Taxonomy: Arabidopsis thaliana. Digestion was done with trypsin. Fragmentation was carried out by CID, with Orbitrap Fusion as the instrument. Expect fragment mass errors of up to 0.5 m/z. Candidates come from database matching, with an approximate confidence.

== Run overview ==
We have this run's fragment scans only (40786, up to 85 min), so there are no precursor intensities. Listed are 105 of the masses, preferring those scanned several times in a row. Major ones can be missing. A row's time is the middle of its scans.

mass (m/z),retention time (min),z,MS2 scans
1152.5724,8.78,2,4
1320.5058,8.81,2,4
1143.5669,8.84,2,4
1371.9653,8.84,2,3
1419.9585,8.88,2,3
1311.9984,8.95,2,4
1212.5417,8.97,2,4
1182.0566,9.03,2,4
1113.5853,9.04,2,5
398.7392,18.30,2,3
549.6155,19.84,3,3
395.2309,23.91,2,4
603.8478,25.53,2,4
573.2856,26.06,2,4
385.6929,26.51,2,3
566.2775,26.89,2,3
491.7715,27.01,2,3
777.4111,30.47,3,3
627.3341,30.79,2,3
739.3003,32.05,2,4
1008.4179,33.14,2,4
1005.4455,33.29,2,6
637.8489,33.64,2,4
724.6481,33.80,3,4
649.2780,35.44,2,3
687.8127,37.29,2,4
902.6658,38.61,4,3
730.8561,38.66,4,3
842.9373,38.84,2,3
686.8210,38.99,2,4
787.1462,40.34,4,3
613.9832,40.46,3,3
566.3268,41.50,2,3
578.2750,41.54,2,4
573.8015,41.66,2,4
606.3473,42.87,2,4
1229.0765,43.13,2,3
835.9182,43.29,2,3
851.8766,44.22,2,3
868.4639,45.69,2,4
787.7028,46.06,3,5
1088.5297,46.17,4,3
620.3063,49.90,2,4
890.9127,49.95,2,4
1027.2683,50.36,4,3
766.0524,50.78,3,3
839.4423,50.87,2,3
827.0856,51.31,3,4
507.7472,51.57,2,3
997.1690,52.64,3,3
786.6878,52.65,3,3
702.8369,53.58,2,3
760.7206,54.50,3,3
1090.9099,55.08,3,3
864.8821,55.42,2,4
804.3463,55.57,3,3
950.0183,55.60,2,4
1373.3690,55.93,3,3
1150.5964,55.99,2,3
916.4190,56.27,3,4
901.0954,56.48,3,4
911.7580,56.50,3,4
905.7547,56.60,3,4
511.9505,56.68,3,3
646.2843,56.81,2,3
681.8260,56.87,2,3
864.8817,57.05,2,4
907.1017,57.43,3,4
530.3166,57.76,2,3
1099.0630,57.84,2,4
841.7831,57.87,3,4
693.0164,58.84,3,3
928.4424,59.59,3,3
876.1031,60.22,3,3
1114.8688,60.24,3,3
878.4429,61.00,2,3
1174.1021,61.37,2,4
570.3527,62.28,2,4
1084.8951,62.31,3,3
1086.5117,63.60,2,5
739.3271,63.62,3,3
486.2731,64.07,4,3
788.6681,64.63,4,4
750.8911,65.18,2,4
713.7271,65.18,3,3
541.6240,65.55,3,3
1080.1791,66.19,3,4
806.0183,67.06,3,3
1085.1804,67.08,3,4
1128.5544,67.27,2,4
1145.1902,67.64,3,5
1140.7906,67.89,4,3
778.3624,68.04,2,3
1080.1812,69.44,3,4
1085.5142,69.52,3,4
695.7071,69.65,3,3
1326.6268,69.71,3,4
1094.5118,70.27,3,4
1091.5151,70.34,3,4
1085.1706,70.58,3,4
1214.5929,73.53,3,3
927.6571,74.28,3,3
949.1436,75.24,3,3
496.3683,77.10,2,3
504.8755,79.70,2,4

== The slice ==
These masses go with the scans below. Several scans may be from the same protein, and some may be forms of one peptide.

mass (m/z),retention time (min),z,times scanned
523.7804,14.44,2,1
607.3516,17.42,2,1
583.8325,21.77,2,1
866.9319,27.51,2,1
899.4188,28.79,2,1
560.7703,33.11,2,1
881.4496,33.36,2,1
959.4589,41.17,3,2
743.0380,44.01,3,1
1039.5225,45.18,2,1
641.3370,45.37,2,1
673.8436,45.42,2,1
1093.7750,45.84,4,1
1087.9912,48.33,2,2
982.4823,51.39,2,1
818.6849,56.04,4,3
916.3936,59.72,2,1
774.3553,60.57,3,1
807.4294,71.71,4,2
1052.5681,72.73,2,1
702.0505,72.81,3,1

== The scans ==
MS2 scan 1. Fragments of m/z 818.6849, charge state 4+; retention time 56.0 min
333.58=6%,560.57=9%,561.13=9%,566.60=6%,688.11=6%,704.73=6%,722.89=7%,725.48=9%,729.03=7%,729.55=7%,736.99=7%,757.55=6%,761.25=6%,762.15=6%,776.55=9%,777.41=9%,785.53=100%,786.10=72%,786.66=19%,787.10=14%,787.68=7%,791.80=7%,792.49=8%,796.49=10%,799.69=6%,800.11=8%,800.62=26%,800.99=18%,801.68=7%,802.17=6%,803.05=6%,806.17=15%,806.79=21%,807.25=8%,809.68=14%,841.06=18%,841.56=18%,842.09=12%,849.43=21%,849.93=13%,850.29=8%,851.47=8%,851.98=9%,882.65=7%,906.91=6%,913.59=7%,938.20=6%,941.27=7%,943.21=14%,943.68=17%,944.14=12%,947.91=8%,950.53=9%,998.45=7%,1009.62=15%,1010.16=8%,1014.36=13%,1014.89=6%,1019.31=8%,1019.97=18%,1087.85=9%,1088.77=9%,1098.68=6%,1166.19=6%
Proposed sequence: SKPETGEVIGVFESLQPSDTDLGAKVPKDVK selected as M+1
Conf.: favoured
Next best: SKPETGEVIGVFESLQ[+0.9840]PSDTDLGAKVPKDVK (outside chance)
Ion assignments under the best match: y14²⁺ (736.99) | y15²⁺ (785.53) | y16²⁺ (849.43) | y19²⁺ (1014.36) | y20²⁺ (1087.85) | y20³⁺ (725.48) | y29³⁺ (1019.31) | b10 (998.45) | b16²⁺ (851.47) | b18²⁺ (943.68) | y7-NH3 (796.49) | y15-H2O²⁺ (776.55)

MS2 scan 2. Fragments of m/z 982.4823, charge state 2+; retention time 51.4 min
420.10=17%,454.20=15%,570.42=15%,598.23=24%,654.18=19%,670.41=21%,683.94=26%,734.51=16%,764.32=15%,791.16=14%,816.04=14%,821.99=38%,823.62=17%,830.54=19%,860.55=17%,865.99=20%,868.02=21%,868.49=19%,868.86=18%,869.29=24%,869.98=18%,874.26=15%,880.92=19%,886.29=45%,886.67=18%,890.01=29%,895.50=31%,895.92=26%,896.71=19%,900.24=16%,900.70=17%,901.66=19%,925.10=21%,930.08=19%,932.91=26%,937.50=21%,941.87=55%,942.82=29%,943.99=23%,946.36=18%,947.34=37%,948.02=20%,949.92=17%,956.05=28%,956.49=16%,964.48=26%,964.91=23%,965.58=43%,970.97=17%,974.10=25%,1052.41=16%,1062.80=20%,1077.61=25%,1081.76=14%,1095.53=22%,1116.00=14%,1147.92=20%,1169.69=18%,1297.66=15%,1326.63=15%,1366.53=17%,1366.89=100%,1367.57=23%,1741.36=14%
Proposed sequence: FC[+71.0371]FEPTSFTVKADSVSK
Conf.: outside chance
Ion assignments: y4 (420.10) | y7 (734.51) | y10 (1081.76) | y13 (1366.89) | y13²⁺ (683.94) | y15²⁺ (821.99) | b4 (598.23)

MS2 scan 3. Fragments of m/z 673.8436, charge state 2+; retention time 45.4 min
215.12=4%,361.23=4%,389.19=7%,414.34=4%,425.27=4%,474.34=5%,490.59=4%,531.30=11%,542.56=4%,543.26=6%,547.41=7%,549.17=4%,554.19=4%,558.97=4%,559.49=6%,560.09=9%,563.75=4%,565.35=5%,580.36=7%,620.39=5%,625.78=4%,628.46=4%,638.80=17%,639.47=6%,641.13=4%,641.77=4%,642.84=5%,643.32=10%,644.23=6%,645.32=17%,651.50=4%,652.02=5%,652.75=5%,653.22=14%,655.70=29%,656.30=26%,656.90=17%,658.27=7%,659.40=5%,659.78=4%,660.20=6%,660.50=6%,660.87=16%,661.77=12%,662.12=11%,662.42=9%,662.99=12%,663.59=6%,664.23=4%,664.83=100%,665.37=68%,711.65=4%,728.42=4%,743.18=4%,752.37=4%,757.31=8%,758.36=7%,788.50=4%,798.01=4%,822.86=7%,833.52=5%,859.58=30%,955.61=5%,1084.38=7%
Proposed sequence: QMEVTINGIGER
Conf.: secure
Ion assignments: y4 (474.34) | y5 (531.30) | y6 (645.32) | y8 (859.58) | b3 (389.19) | precursor-H2O²⁺ (664.83)

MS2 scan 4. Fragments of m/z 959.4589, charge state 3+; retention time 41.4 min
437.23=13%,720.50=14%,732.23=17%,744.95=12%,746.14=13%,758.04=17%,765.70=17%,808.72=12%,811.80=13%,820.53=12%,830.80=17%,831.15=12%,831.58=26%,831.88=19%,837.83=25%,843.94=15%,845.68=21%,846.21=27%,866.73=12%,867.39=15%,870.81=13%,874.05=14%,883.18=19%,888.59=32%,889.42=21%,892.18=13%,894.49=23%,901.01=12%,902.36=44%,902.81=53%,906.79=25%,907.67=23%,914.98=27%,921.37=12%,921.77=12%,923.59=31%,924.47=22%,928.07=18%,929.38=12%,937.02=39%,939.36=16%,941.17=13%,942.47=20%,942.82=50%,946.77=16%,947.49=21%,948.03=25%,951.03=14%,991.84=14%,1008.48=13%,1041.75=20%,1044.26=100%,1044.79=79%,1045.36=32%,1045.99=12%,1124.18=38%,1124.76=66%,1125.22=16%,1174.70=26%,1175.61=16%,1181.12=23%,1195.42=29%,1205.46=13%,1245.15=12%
Proposed sequence: GTGTANQC[+57.0215]PTIDGGSETFSFKPGKYAGK
Conf.: uncertain
Ion assignments: y7 (720.50) | y16²⁺ (831.15) | y17²⁺ (888.59) | y20²⁺ (1044.26) | y21²⁺ (1124.18) | y23²⁺ (1245.15)

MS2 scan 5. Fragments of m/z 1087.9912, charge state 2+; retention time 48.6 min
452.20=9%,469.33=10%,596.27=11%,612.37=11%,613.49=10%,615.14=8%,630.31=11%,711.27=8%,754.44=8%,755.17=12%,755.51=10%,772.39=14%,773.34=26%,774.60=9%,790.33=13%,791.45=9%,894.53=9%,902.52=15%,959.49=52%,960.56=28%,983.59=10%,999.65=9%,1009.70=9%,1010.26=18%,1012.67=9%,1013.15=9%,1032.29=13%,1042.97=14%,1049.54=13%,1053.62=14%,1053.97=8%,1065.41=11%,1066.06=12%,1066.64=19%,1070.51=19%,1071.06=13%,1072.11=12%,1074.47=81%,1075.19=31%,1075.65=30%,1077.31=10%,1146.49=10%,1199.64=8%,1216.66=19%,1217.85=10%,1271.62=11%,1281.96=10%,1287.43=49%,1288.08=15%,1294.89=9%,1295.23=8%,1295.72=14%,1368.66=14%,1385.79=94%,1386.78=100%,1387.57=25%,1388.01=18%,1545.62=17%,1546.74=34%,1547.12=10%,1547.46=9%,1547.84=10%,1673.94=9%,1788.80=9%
Proposed sequence: GTGTANQC[+57.0215]PTIDGGSETFSFK
Conf.: probable
Ion assignments: y8 (902.52) | y9 (959.49) | y10 (1074.47) | y13 (1385.79) | y15 (1673.94) | y16²⁺ (894.53) | b7 (630.31) | b8 (790.33) | b12 (1216.66) | b16 (1546.74) | y12-NH3 (1271.62) | b8-H2O (772.39) | b8-NH3 (773.34) | b12-NH3 (1199.64) | b7-H2O or y5-NH3 (612.37) | y9 isotope (960.56) | b12 isotope (1217.85) | y13 isotope (1386.78)

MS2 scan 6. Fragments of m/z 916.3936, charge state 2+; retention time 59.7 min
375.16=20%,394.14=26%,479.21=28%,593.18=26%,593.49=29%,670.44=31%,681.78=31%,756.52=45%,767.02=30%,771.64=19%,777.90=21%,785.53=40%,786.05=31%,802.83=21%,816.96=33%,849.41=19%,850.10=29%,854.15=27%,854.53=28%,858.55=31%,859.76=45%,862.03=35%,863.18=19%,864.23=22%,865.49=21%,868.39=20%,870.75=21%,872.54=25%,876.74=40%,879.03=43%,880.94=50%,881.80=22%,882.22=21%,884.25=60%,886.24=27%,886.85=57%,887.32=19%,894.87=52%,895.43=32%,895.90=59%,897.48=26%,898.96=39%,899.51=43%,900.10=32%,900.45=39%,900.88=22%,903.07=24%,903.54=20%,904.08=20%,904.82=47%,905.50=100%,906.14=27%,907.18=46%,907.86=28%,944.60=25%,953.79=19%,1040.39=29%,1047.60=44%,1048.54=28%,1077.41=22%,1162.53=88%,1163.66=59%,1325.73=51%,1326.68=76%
Proposed sequence: YDDLYDQYYSMDIK
Conf.: secure
Ion assignments: y5 (593.49) | y6 (756.52) | y8 (1047.60) | y9 (1162.53) | y10 (1325.73) | b3 (394.14) | b5 (670.44) | b6 (785.53) | b10 (1326.68) | precursor-H2O²⁺ (907.18) | y8 isotope (1048.54) | y9 isotope (1163.66)

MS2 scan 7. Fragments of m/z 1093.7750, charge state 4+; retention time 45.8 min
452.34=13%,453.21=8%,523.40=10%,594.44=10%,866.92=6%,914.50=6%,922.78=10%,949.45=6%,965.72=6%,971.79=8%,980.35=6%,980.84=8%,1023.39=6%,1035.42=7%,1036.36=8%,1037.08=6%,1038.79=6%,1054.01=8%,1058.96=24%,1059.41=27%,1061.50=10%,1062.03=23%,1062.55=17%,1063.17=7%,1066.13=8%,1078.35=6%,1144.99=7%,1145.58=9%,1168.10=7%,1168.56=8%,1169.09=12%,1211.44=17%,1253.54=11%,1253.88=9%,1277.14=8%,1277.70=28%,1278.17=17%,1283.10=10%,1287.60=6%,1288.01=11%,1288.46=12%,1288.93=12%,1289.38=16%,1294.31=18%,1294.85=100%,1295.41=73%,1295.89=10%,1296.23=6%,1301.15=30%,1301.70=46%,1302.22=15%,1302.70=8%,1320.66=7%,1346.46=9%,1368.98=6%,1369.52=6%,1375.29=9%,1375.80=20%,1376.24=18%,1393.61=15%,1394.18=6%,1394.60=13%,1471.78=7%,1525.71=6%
Proposed sequence: no reliable match

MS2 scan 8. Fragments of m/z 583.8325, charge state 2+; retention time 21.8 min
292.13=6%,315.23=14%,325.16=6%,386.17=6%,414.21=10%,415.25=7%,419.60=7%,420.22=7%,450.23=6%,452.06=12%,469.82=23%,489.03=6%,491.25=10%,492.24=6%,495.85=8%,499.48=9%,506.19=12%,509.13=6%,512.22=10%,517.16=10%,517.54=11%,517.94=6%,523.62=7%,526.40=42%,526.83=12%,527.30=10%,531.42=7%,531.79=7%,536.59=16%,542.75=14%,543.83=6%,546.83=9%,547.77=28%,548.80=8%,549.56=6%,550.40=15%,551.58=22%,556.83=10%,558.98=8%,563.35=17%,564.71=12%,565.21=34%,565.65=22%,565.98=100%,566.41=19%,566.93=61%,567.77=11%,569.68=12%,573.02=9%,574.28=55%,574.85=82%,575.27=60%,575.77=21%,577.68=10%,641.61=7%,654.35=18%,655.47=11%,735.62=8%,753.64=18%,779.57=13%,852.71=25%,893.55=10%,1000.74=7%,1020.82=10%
Proposed sequence: DAQVVHELKK
Conf.: secure
Ion assignments: y4 (517.54) | y6 (753.64) | y7 (852.71) | y8²⁺ (491.25) | y9²⁺ (526.40) | b3 (315.23) | b4 (414.21) | b7 (779.57) | b9 (1020.82) | y4-H2O (499.48) | y6-H2O (735.62) | precursor-H2O²⁺ (574.85)

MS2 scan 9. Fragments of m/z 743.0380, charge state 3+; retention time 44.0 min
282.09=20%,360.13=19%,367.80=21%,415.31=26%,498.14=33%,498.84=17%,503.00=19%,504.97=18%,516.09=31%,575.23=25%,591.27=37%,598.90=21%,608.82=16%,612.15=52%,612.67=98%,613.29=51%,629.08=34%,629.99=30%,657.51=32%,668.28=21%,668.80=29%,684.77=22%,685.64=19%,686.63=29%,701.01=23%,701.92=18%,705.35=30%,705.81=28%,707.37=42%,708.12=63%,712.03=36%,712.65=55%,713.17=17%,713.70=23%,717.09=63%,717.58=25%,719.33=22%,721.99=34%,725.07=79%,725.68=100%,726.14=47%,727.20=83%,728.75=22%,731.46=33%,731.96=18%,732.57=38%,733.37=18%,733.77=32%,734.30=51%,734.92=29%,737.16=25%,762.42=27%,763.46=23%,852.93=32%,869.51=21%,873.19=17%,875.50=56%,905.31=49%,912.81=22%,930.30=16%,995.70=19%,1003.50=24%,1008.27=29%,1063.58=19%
Proposed sequence: VIRDFMIQGGDFEKGN[+0.9840]GTGGK
Conf.: outside chance
Ion assignments: y7 (591.27) | y8 (719.33) | y10²⁺ (498.14) | y13²⁺ (612.67) | y18²⁺ (930.30) | y19²⁺ (1008.27) | b6 (762.42) | b7 (875.50) | b8 (1003.50) | b16²⁺ (905.31) | precursor-H2O³⁺ (737.16)

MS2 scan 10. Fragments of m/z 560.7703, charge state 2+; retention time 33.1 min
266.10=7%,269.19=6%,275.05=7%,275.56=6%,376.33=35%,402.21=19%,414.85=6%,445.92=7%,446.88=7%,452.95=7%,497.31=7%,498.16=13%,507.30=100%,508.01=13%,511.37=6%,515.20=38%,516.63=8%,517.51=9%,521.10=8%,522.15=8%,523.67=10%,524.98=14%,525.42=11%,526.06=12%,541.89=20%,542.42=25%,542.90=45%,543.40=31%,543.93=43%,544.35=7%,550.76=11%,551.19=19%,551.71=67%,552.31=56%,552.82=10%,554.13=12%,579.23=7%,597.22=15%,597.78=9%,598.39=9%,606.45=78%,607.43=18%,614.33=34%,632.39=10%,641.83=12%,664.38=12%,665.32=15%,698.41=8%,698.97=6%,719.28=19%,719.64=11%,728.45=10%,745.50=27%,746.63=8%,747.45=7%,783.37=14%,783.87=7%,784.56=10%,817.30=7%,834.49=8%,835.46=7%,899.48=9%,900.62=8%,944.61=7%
Proposed sequence: DGNDLVMTQK
Conf.: secure
Ion assignments: y2 (275.05) | y3 (376.33) | y4 (507.30) | y5 (606.45) | y6 (719.28) | y7 (834.49) | b4 (402.21) | b5 (515.20) | b6 (614.33) | b7 (745.50) | b3-H2O (269.19) | b5-H2O (497.31) | b5-NH3 (498.16) | b6-NH3 (597.22) | precursor-H2O²⁺ (551.71) | y5 isotope (607.43) | b7 isotope (746.63)

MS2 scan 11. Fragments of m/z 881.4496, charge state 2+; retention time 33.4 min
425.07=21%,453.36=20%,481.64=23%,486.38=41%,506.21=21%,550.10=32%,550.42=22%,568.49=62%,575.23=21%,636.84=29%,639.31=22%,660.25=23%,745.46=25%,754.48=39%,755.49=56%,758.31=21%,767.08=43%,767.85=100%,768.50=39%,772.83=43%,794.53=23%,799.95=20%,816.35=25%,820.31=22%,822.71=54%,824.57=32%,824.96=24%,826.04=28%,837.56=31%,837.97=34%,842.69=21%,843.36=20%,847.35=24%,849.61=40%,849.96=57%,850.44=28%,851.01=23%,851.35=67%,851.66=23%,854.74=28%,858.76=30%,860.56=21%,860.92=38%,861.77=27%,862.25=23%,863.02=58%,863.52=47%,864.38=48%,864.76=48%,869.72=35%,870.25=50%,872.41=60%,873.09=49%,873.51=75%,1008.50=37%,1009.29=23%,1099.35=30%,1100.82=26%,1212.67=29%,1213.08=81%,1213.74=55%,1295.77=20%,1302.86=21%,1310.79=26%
Proposed sequence: KKVVIADC[+57.0215]GQLPM[+15.9949]SEA
Conf.: secure
Ion assignments: y4 (453.36) | y5 (550.10) | y9 (1008.50) | b5 (568.49) | b6 (639.31) | b7 (754.48) | b11 (1212.67) | precursor-H2O²⁺ (872.41)

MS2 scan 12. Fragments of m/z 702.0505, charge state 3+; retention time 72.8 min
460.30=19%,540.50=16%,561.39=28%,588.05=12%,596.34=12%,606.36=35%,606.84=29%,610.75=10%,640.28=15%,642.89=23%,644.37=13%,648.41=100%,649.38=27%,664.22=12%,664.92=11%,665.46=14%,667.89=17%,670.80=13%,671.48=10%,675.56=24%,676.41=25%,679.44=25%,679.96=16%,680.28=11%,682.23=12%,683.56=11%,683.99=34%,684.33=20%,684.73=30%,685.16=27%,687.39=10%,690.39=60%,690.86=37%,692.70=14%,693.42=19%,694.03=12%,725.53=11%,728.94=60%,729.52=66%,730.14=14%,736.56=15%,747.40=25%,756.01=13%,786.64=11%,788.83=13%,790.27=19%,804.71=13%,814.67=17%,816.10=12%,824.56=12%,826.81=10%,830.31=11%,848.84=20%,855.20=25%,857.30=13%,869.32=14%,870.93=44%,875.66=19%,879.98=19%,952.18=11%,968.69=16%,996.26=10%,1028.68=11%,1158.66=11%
Proposed sequence: IPLVEALTGYTAQVSTLDGR
Conf.: probable
Ion assignments: y4 (460.30) | y5 (561.39) | y6 (648.41) | y7 (747.40) | y8 (875.66) | y19²⁺ (996.26) | b7 (736.56) | b11 (1158.66) | b13²⁺ (679.44) | b14²⁺ (728.94) | y6 isotope (649.38)

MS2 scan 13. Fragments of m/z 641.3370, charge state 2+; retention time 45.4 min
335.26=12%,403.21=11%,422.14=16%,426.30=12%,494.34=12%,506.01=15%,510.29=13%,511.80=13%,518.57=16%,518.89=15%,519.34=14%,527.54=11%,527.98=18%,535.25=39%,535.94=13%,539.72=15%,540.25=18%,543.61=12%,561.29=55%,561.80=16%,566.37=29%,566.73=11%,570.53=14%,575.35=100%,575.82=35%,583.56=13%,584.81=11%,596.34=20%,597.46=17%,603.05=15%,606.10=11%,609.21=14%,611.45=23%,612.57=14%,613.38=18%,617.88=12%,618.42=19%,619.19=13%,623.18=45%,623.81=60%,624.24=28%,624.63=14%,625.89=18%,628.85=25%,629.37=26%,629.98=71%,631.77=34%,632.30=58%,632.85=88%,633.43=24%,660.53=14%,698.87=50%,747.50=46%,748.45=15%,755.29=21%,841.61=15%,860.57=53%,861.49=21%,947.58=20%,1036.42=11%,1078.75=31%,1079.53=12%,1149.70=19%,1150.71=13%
Proposed sequence: LSHVGPGVLSMAN
Conf.: secure
Ion assignments: y3 (335.26) | y4 (422.14) | y5 (535.25) | b5 (494.34) | b8 (747.50) | b9 (860.57) | b10 (947.58) | b11 (1078.75) | b12 (1149.70) | b12²⁺ (575.35) | precursor-H2O²⁺ (632.30) | b8 isotope (748.45) | b9 isotope (861.49) | b12 isotope (1150.71)

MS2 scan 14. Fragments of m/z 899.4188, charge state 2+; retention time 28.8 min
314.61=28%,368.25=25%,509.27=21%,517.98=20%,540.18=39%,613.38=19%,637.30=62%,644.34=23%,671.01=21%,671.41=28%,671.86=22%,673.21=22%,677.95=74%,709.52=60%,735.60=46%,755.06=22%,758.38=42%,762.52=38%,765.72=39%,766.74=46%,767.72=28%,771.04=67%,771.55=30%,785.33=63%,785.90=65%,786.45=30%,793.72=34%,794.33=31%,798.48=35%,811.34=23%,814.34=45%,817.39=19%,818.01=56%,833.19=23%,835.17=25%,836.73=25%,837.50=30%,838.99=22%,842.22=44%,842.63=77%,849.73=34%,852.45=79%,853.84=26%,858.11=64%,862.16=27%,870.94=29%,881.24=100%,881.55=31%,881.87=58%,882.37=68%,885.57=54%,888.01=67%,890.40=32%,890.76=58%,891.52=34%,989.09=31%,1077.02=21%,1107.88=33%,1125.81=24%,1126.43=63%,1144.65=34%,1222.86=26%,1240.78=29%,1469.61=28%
Proposed sequence: SAVADNDSGESKFSEVR
Conf.: secure
Ion assignments: y5 (637.30) | y7 (852.45) | y11 (1240.78) | y12²⁺ (677.95) | y13 (1469.61) | y13²⁺ (735.60) | y14²⁺ (771.04) | b7 (673.21) | b9 (817.39) | y15-H2O²⁺ (811.34) | b6-H2O (540.18) | precursor-H2O²⁺ (890.76)

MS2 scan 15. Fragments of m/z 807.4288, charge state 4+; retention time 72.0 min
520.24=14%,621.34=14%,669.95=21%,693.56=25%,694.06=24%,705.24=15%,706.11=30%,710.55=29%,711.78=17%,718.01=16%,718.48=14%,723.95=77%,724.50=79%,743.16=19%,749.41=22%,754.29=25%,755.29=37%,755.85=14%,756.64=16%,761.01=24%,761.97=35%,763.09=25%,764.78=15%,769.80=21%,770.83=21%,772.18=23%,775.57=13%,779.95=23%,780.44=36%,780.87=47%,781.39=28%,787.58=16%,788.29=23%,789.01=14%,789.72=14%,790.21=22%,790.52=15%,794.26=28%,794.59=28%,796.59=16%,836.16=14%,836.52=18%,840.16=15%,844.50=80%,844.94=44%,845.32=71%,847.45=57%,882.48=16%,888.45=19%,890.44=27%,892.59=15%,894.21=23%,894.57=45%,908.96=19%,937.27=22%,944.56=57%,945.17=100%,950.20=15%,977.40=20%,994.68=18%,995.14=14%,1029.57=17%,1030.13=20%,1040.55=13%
Proposed sequence: FKEEDGIDYAAVTVQLPGGERVPFLFTVK selected as M+1
Conf.: probable
Ion assignments: y6 (754.29) | y13²⁺ (723.95) | y14²⁺ (780.87) | y15²⁺ (844.50) | y16²⁺ (894.21) | y17²⁺ (944.56) | y19²⁺ (1029.57) | b12²⁺ (669.95) | b16²⁺ (890.44)

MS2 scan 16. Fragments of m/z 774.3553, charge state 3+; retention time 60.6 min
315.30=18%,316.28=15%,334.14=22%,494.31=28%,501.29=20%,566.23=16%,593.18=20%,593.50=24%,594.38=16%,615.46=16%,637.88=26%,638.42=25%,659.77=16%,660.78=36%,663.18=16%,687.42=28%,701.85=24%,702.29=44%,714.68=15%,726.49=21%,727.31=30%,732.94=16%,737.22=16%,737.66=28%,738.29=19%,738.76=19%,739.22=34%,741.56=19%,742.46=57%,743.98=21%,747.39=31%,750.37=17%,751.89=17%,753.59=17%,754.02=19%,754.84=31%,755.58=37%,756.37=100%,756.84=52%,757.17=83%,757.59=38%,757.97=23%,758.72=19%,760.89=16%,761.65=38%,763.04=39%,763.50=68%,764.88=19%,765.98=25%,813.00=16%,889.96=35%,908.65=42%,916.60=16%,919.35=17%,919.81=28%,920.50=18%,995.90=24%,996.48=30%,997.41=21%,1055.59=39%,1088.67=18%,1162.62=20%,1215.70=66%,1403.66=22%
Against scan 6, this peptide measures about 489.27 Da heavier. The peaks in common include scan 6's y5, y6 and y9.
Proposed sequence: YGLRYDDLYDQYYSMDIK
Conf.: secure
Ion assignments: y5 (593.50) | y6 (756.37) | y7 (919.81) | y9 (1162.62) | y14²⁺ (916.60) | b3 (334.14) | b8 (996.48) | b10²⁺ (637.88) | b11²⁺ (702.29) | b14²⁺ (908.65) | b8 isotope (997.41)

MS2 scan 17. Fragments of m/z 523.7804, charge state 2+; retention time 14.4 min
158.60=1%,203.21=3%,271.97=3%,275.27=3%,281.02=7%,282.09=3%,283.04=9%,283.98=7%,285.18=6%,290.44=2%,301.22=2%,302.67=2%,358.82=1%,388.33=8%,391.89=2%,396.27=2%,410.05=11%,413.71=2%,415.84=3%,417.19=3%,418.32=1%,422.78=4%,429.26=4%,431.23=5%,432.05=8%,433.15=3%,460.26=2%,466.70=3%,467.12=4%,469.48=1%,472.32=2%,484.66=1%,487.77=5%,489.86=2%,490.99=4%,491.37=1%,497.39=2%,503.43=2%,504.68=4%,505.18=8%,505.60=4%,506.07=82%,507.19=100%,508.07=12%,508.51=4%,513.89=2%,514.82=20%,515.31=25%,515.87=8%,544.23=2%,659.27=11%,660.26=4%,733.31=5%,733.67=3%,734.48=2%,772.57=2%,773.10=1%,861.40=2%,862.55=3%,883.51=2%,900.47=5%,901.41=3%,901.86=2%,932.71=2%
Proposed sequence: NAKDDDLKK
Conf.: secure
Ion assignments: y2 (275.27) | y3 (388.33) | y6 (733.31) | y7²⁺ (431.23) | b4 (429.26) | b6 (659.27) | b8 (900.47) | precursor-H2O²⁺ (514.82) | b6 isotope (660.26) | b8 isotope (901.41)

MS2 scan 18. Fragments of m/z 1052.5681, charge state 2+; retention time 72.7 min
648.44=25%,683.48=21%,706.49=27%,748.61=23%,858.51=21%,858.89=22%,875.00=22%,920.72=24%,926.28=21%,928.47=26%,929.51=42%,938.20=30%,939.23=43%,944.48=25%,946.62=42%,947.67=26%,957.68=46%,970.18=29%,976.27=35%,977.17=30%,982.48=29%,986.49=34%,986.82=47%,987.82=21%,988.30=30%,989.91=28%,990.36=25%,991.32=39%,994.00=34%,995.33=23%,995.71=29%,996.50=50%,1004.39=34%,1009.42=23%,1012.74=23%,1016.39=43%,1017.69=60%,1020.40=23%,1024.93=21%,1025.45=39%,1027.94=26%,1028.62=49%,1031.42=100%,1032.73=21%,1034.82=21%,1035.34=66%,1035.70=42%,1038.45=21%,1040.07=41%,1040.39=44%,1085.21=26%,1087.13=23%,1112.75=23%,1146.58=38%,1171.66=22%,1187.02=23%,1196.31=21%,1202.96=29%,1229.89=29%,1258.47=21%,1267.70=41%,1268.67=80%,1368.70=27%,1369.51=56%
Proposed sequence: IPLVEALTGYTAQVSTLDGR
Conf.: probable
Ion assignments: y6 (648.44) | y9 (946.62) | y12 (1267.70) | y13 (1368.70) | y8-NH3 (858.51) | y9-H2O (928.47)

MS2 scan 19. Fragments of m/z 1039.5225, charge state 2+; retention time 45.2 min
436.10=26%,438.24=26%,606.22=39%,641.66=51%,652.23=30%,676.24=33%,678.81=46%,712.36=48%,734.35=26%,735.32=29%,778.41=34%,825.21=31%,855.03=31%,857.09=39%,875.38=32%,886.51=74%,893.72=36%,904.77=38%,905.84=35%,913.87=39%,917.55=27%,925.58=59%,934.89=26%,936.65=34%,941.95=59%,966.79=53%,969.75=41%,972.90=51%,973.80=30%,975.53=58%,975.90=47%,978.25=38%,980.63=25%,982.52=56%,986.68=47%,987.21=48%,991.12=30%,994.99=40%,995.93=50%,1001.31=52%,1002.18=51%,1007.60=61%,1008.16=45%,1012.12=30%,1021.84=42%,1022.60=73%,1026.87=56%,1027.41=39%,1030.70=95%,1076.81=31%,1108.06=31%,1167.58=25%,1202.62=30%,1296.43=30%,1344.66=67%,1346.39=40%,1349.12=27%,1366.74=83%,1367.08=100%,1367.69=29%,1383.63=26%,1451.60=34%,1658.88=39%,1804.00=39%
Proposed sequence: KFC[+57.0215]FEPTSFTVKADSVSK
Conf.: probable
Ion assignments: y6 (606.22) | y7 (734.35) | y13 (1366.74) | y17²⁺ (975.53) | b3 (436.10) | b5 (712.36) | b11 (1344.66) | b14 (1658.88) | y9-NH3 (917.55) | b8-NH3 (980.63) | precursor-H2O²⁺ (1030.70)

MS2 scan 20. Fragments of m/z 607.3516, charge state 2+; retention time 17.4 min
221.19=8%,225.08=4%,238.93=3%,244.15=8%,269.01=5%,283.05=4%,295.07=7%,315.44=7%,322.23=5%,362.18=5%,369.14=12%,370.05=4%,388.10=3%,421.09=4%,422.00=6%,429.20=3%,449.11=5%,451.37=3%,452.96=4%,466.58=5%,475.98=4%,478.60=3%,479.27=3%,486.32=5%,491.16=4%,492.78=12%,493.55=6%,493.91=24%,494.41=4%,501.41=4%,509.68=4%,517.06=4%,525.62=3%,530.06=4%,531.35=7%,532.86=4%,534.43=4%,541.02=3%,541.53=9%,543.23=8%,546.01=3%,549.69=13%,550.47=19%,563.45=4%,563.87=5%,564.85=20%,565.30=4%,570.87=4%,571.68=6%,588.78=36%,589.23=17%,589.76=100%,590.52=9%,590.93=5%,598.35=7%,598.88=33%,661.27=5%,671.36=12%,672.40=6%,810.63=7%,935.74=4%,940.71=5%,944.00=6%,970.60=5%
Proposed sequence: DQNGKPVSLKK
Conf.: secure
Ion assignments: y6 (671.36) | y9 (970.60) | y10²⁺ (549.69) | b2 (244.15) | b5 (543.23) | y6 isotope (672.40)

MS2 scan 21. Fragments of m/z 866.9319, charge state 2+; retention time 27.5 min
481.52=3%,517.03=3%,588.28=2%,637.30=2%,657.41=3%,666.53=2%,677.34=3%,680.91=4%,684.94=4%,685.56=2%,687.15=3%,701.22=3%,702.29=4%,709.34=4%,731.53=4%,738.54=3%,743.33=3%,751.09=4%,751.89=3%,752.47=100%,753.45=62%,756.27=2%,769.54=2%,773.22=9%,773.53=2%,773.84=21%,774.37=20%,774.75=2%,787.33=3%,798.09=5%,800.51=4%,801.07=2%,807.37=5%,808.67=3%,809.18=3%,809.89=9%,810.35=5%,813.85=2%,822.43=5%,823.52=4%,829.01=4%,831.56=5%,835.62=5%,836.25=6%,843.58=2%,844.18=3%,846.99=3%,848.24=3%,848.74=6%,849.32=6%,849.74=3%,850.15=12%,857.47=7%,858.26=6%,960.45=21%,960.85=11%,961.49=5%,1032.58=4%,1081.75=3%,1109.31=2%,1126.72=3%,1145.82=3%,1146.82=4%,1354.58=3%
Proposed sequence: ADSVSKNAPPEFQNTK
Conf.: probable
Ion assignments: y8 (960.45) | y10 (1145.82) | y14²⁺ (774.37) | b8 (773.53) | b7-NH3 (685.56)

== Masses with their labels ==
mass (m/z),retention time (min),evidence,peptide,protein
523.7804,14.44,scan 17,NAKDDDLKK,J domain-containing protein (A0A384KN73)
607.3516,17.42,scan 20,DQNGKPVSLKK,PRXQ
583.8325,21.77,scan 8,DAQVVHELKK,PKP2
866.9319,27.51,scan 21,ADSVSKNAPPEFQNTK,PSBO1
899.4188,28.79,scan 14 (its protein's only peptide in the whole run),SAVADNDSGESKFSEVR,P4H4 (rests on one peptide)
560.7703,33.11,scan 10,DGNDLVMTQK,J domain-containing protein (A0A384KN73)
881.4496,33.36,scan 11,KKVVIADC[+57.0215]GQLPM[+15.9949]SEA,PNSL5
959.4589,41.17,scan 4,GTGTANQC[+57.0215]PTIDGGSETFSFKPGKYAGK (uncertain),"PSBO1, if the peptide is right"
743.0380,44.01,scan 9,VIRDFMIQGGDFEKGN[+0.9840]GTGGK (only a guess),"PNSL5, if the peptide is right"
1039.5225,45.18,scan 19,KFC[+57.0215]FEPTSFTVKADSVSK,PSBO1 (or a close relative)
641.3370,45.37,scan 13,LSHVGPGVLSMAN,PNSL5
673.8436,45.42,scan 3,QMEVTINGIGER,IPMS1
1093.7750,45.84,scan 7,unassigned,-
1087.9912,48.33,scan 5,GTGTANQC[+57.0215]PTIDGGSETFSFK,PSBO1 (or a close relative)
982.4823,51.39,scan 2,FC[+71.0371]FEPTSFTVKADSVSK (only a guess),"PSBO1 (or a close relative), if the peptide is right"
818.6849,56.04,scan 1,SKPETGEVIGVFESLQPSDTDLGAKVPKDVK selected as M+1 (uncertain),PSBO1 (or a close relative)
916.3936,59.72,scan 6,YDDLYDQYYSMDIK,QCR7-1
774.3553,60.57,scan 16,YGLRYDDLYDQYYSMDIK,QCR7-1
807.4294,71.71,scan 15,FKEEDGIDYAAVTVQLPGGERVPFLFTVK selected as M+1,PSBO1 (or a close relative)
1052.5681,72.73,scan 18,IPLVEALTGYTAQVSTLDGR,J domain-containing protein (A0A384KN73)
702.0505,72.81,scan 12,IPLVEALTGYTAQVSTLDGR,J domain-containing protein (A0A384KN73)

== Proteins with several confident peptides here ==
- Scans 1, 5, 15, 19 and 21: 5 peptides of Oxygen-evolving enhancer protein 1-1, chloroplastic (PSBO1, P23321). These scans cover residues 107-127, 135-162, 188-216 and 292-322 of its 332 residues. 4 of the peptides could also come from a close relative. Scans 2 and 4 may belong here too.
- Scans 6 and 16: 2 peptides of Cytochrome b-c1 complex subunit 7-1, mitochondrial (QCR7-1, Q9SUU5). These scans cover residues 31-48 of its 122 residues.
- Scans 10, 12, 17 and 18: 3 peptides of J domain-containing protein (At3g08910, A0A384KN73). These scans cover residues 14-22 and 232-261 of its 323 residues.
- Scans 11 and 13: 2 peptides of Photosynthetic NDH subunit of lumenal location 5, chloroplastic (PNSL5, Q9ASS6). These scans cover residues 179-191 and 244-259 of its 259 residues. Scan 9 may belong here too.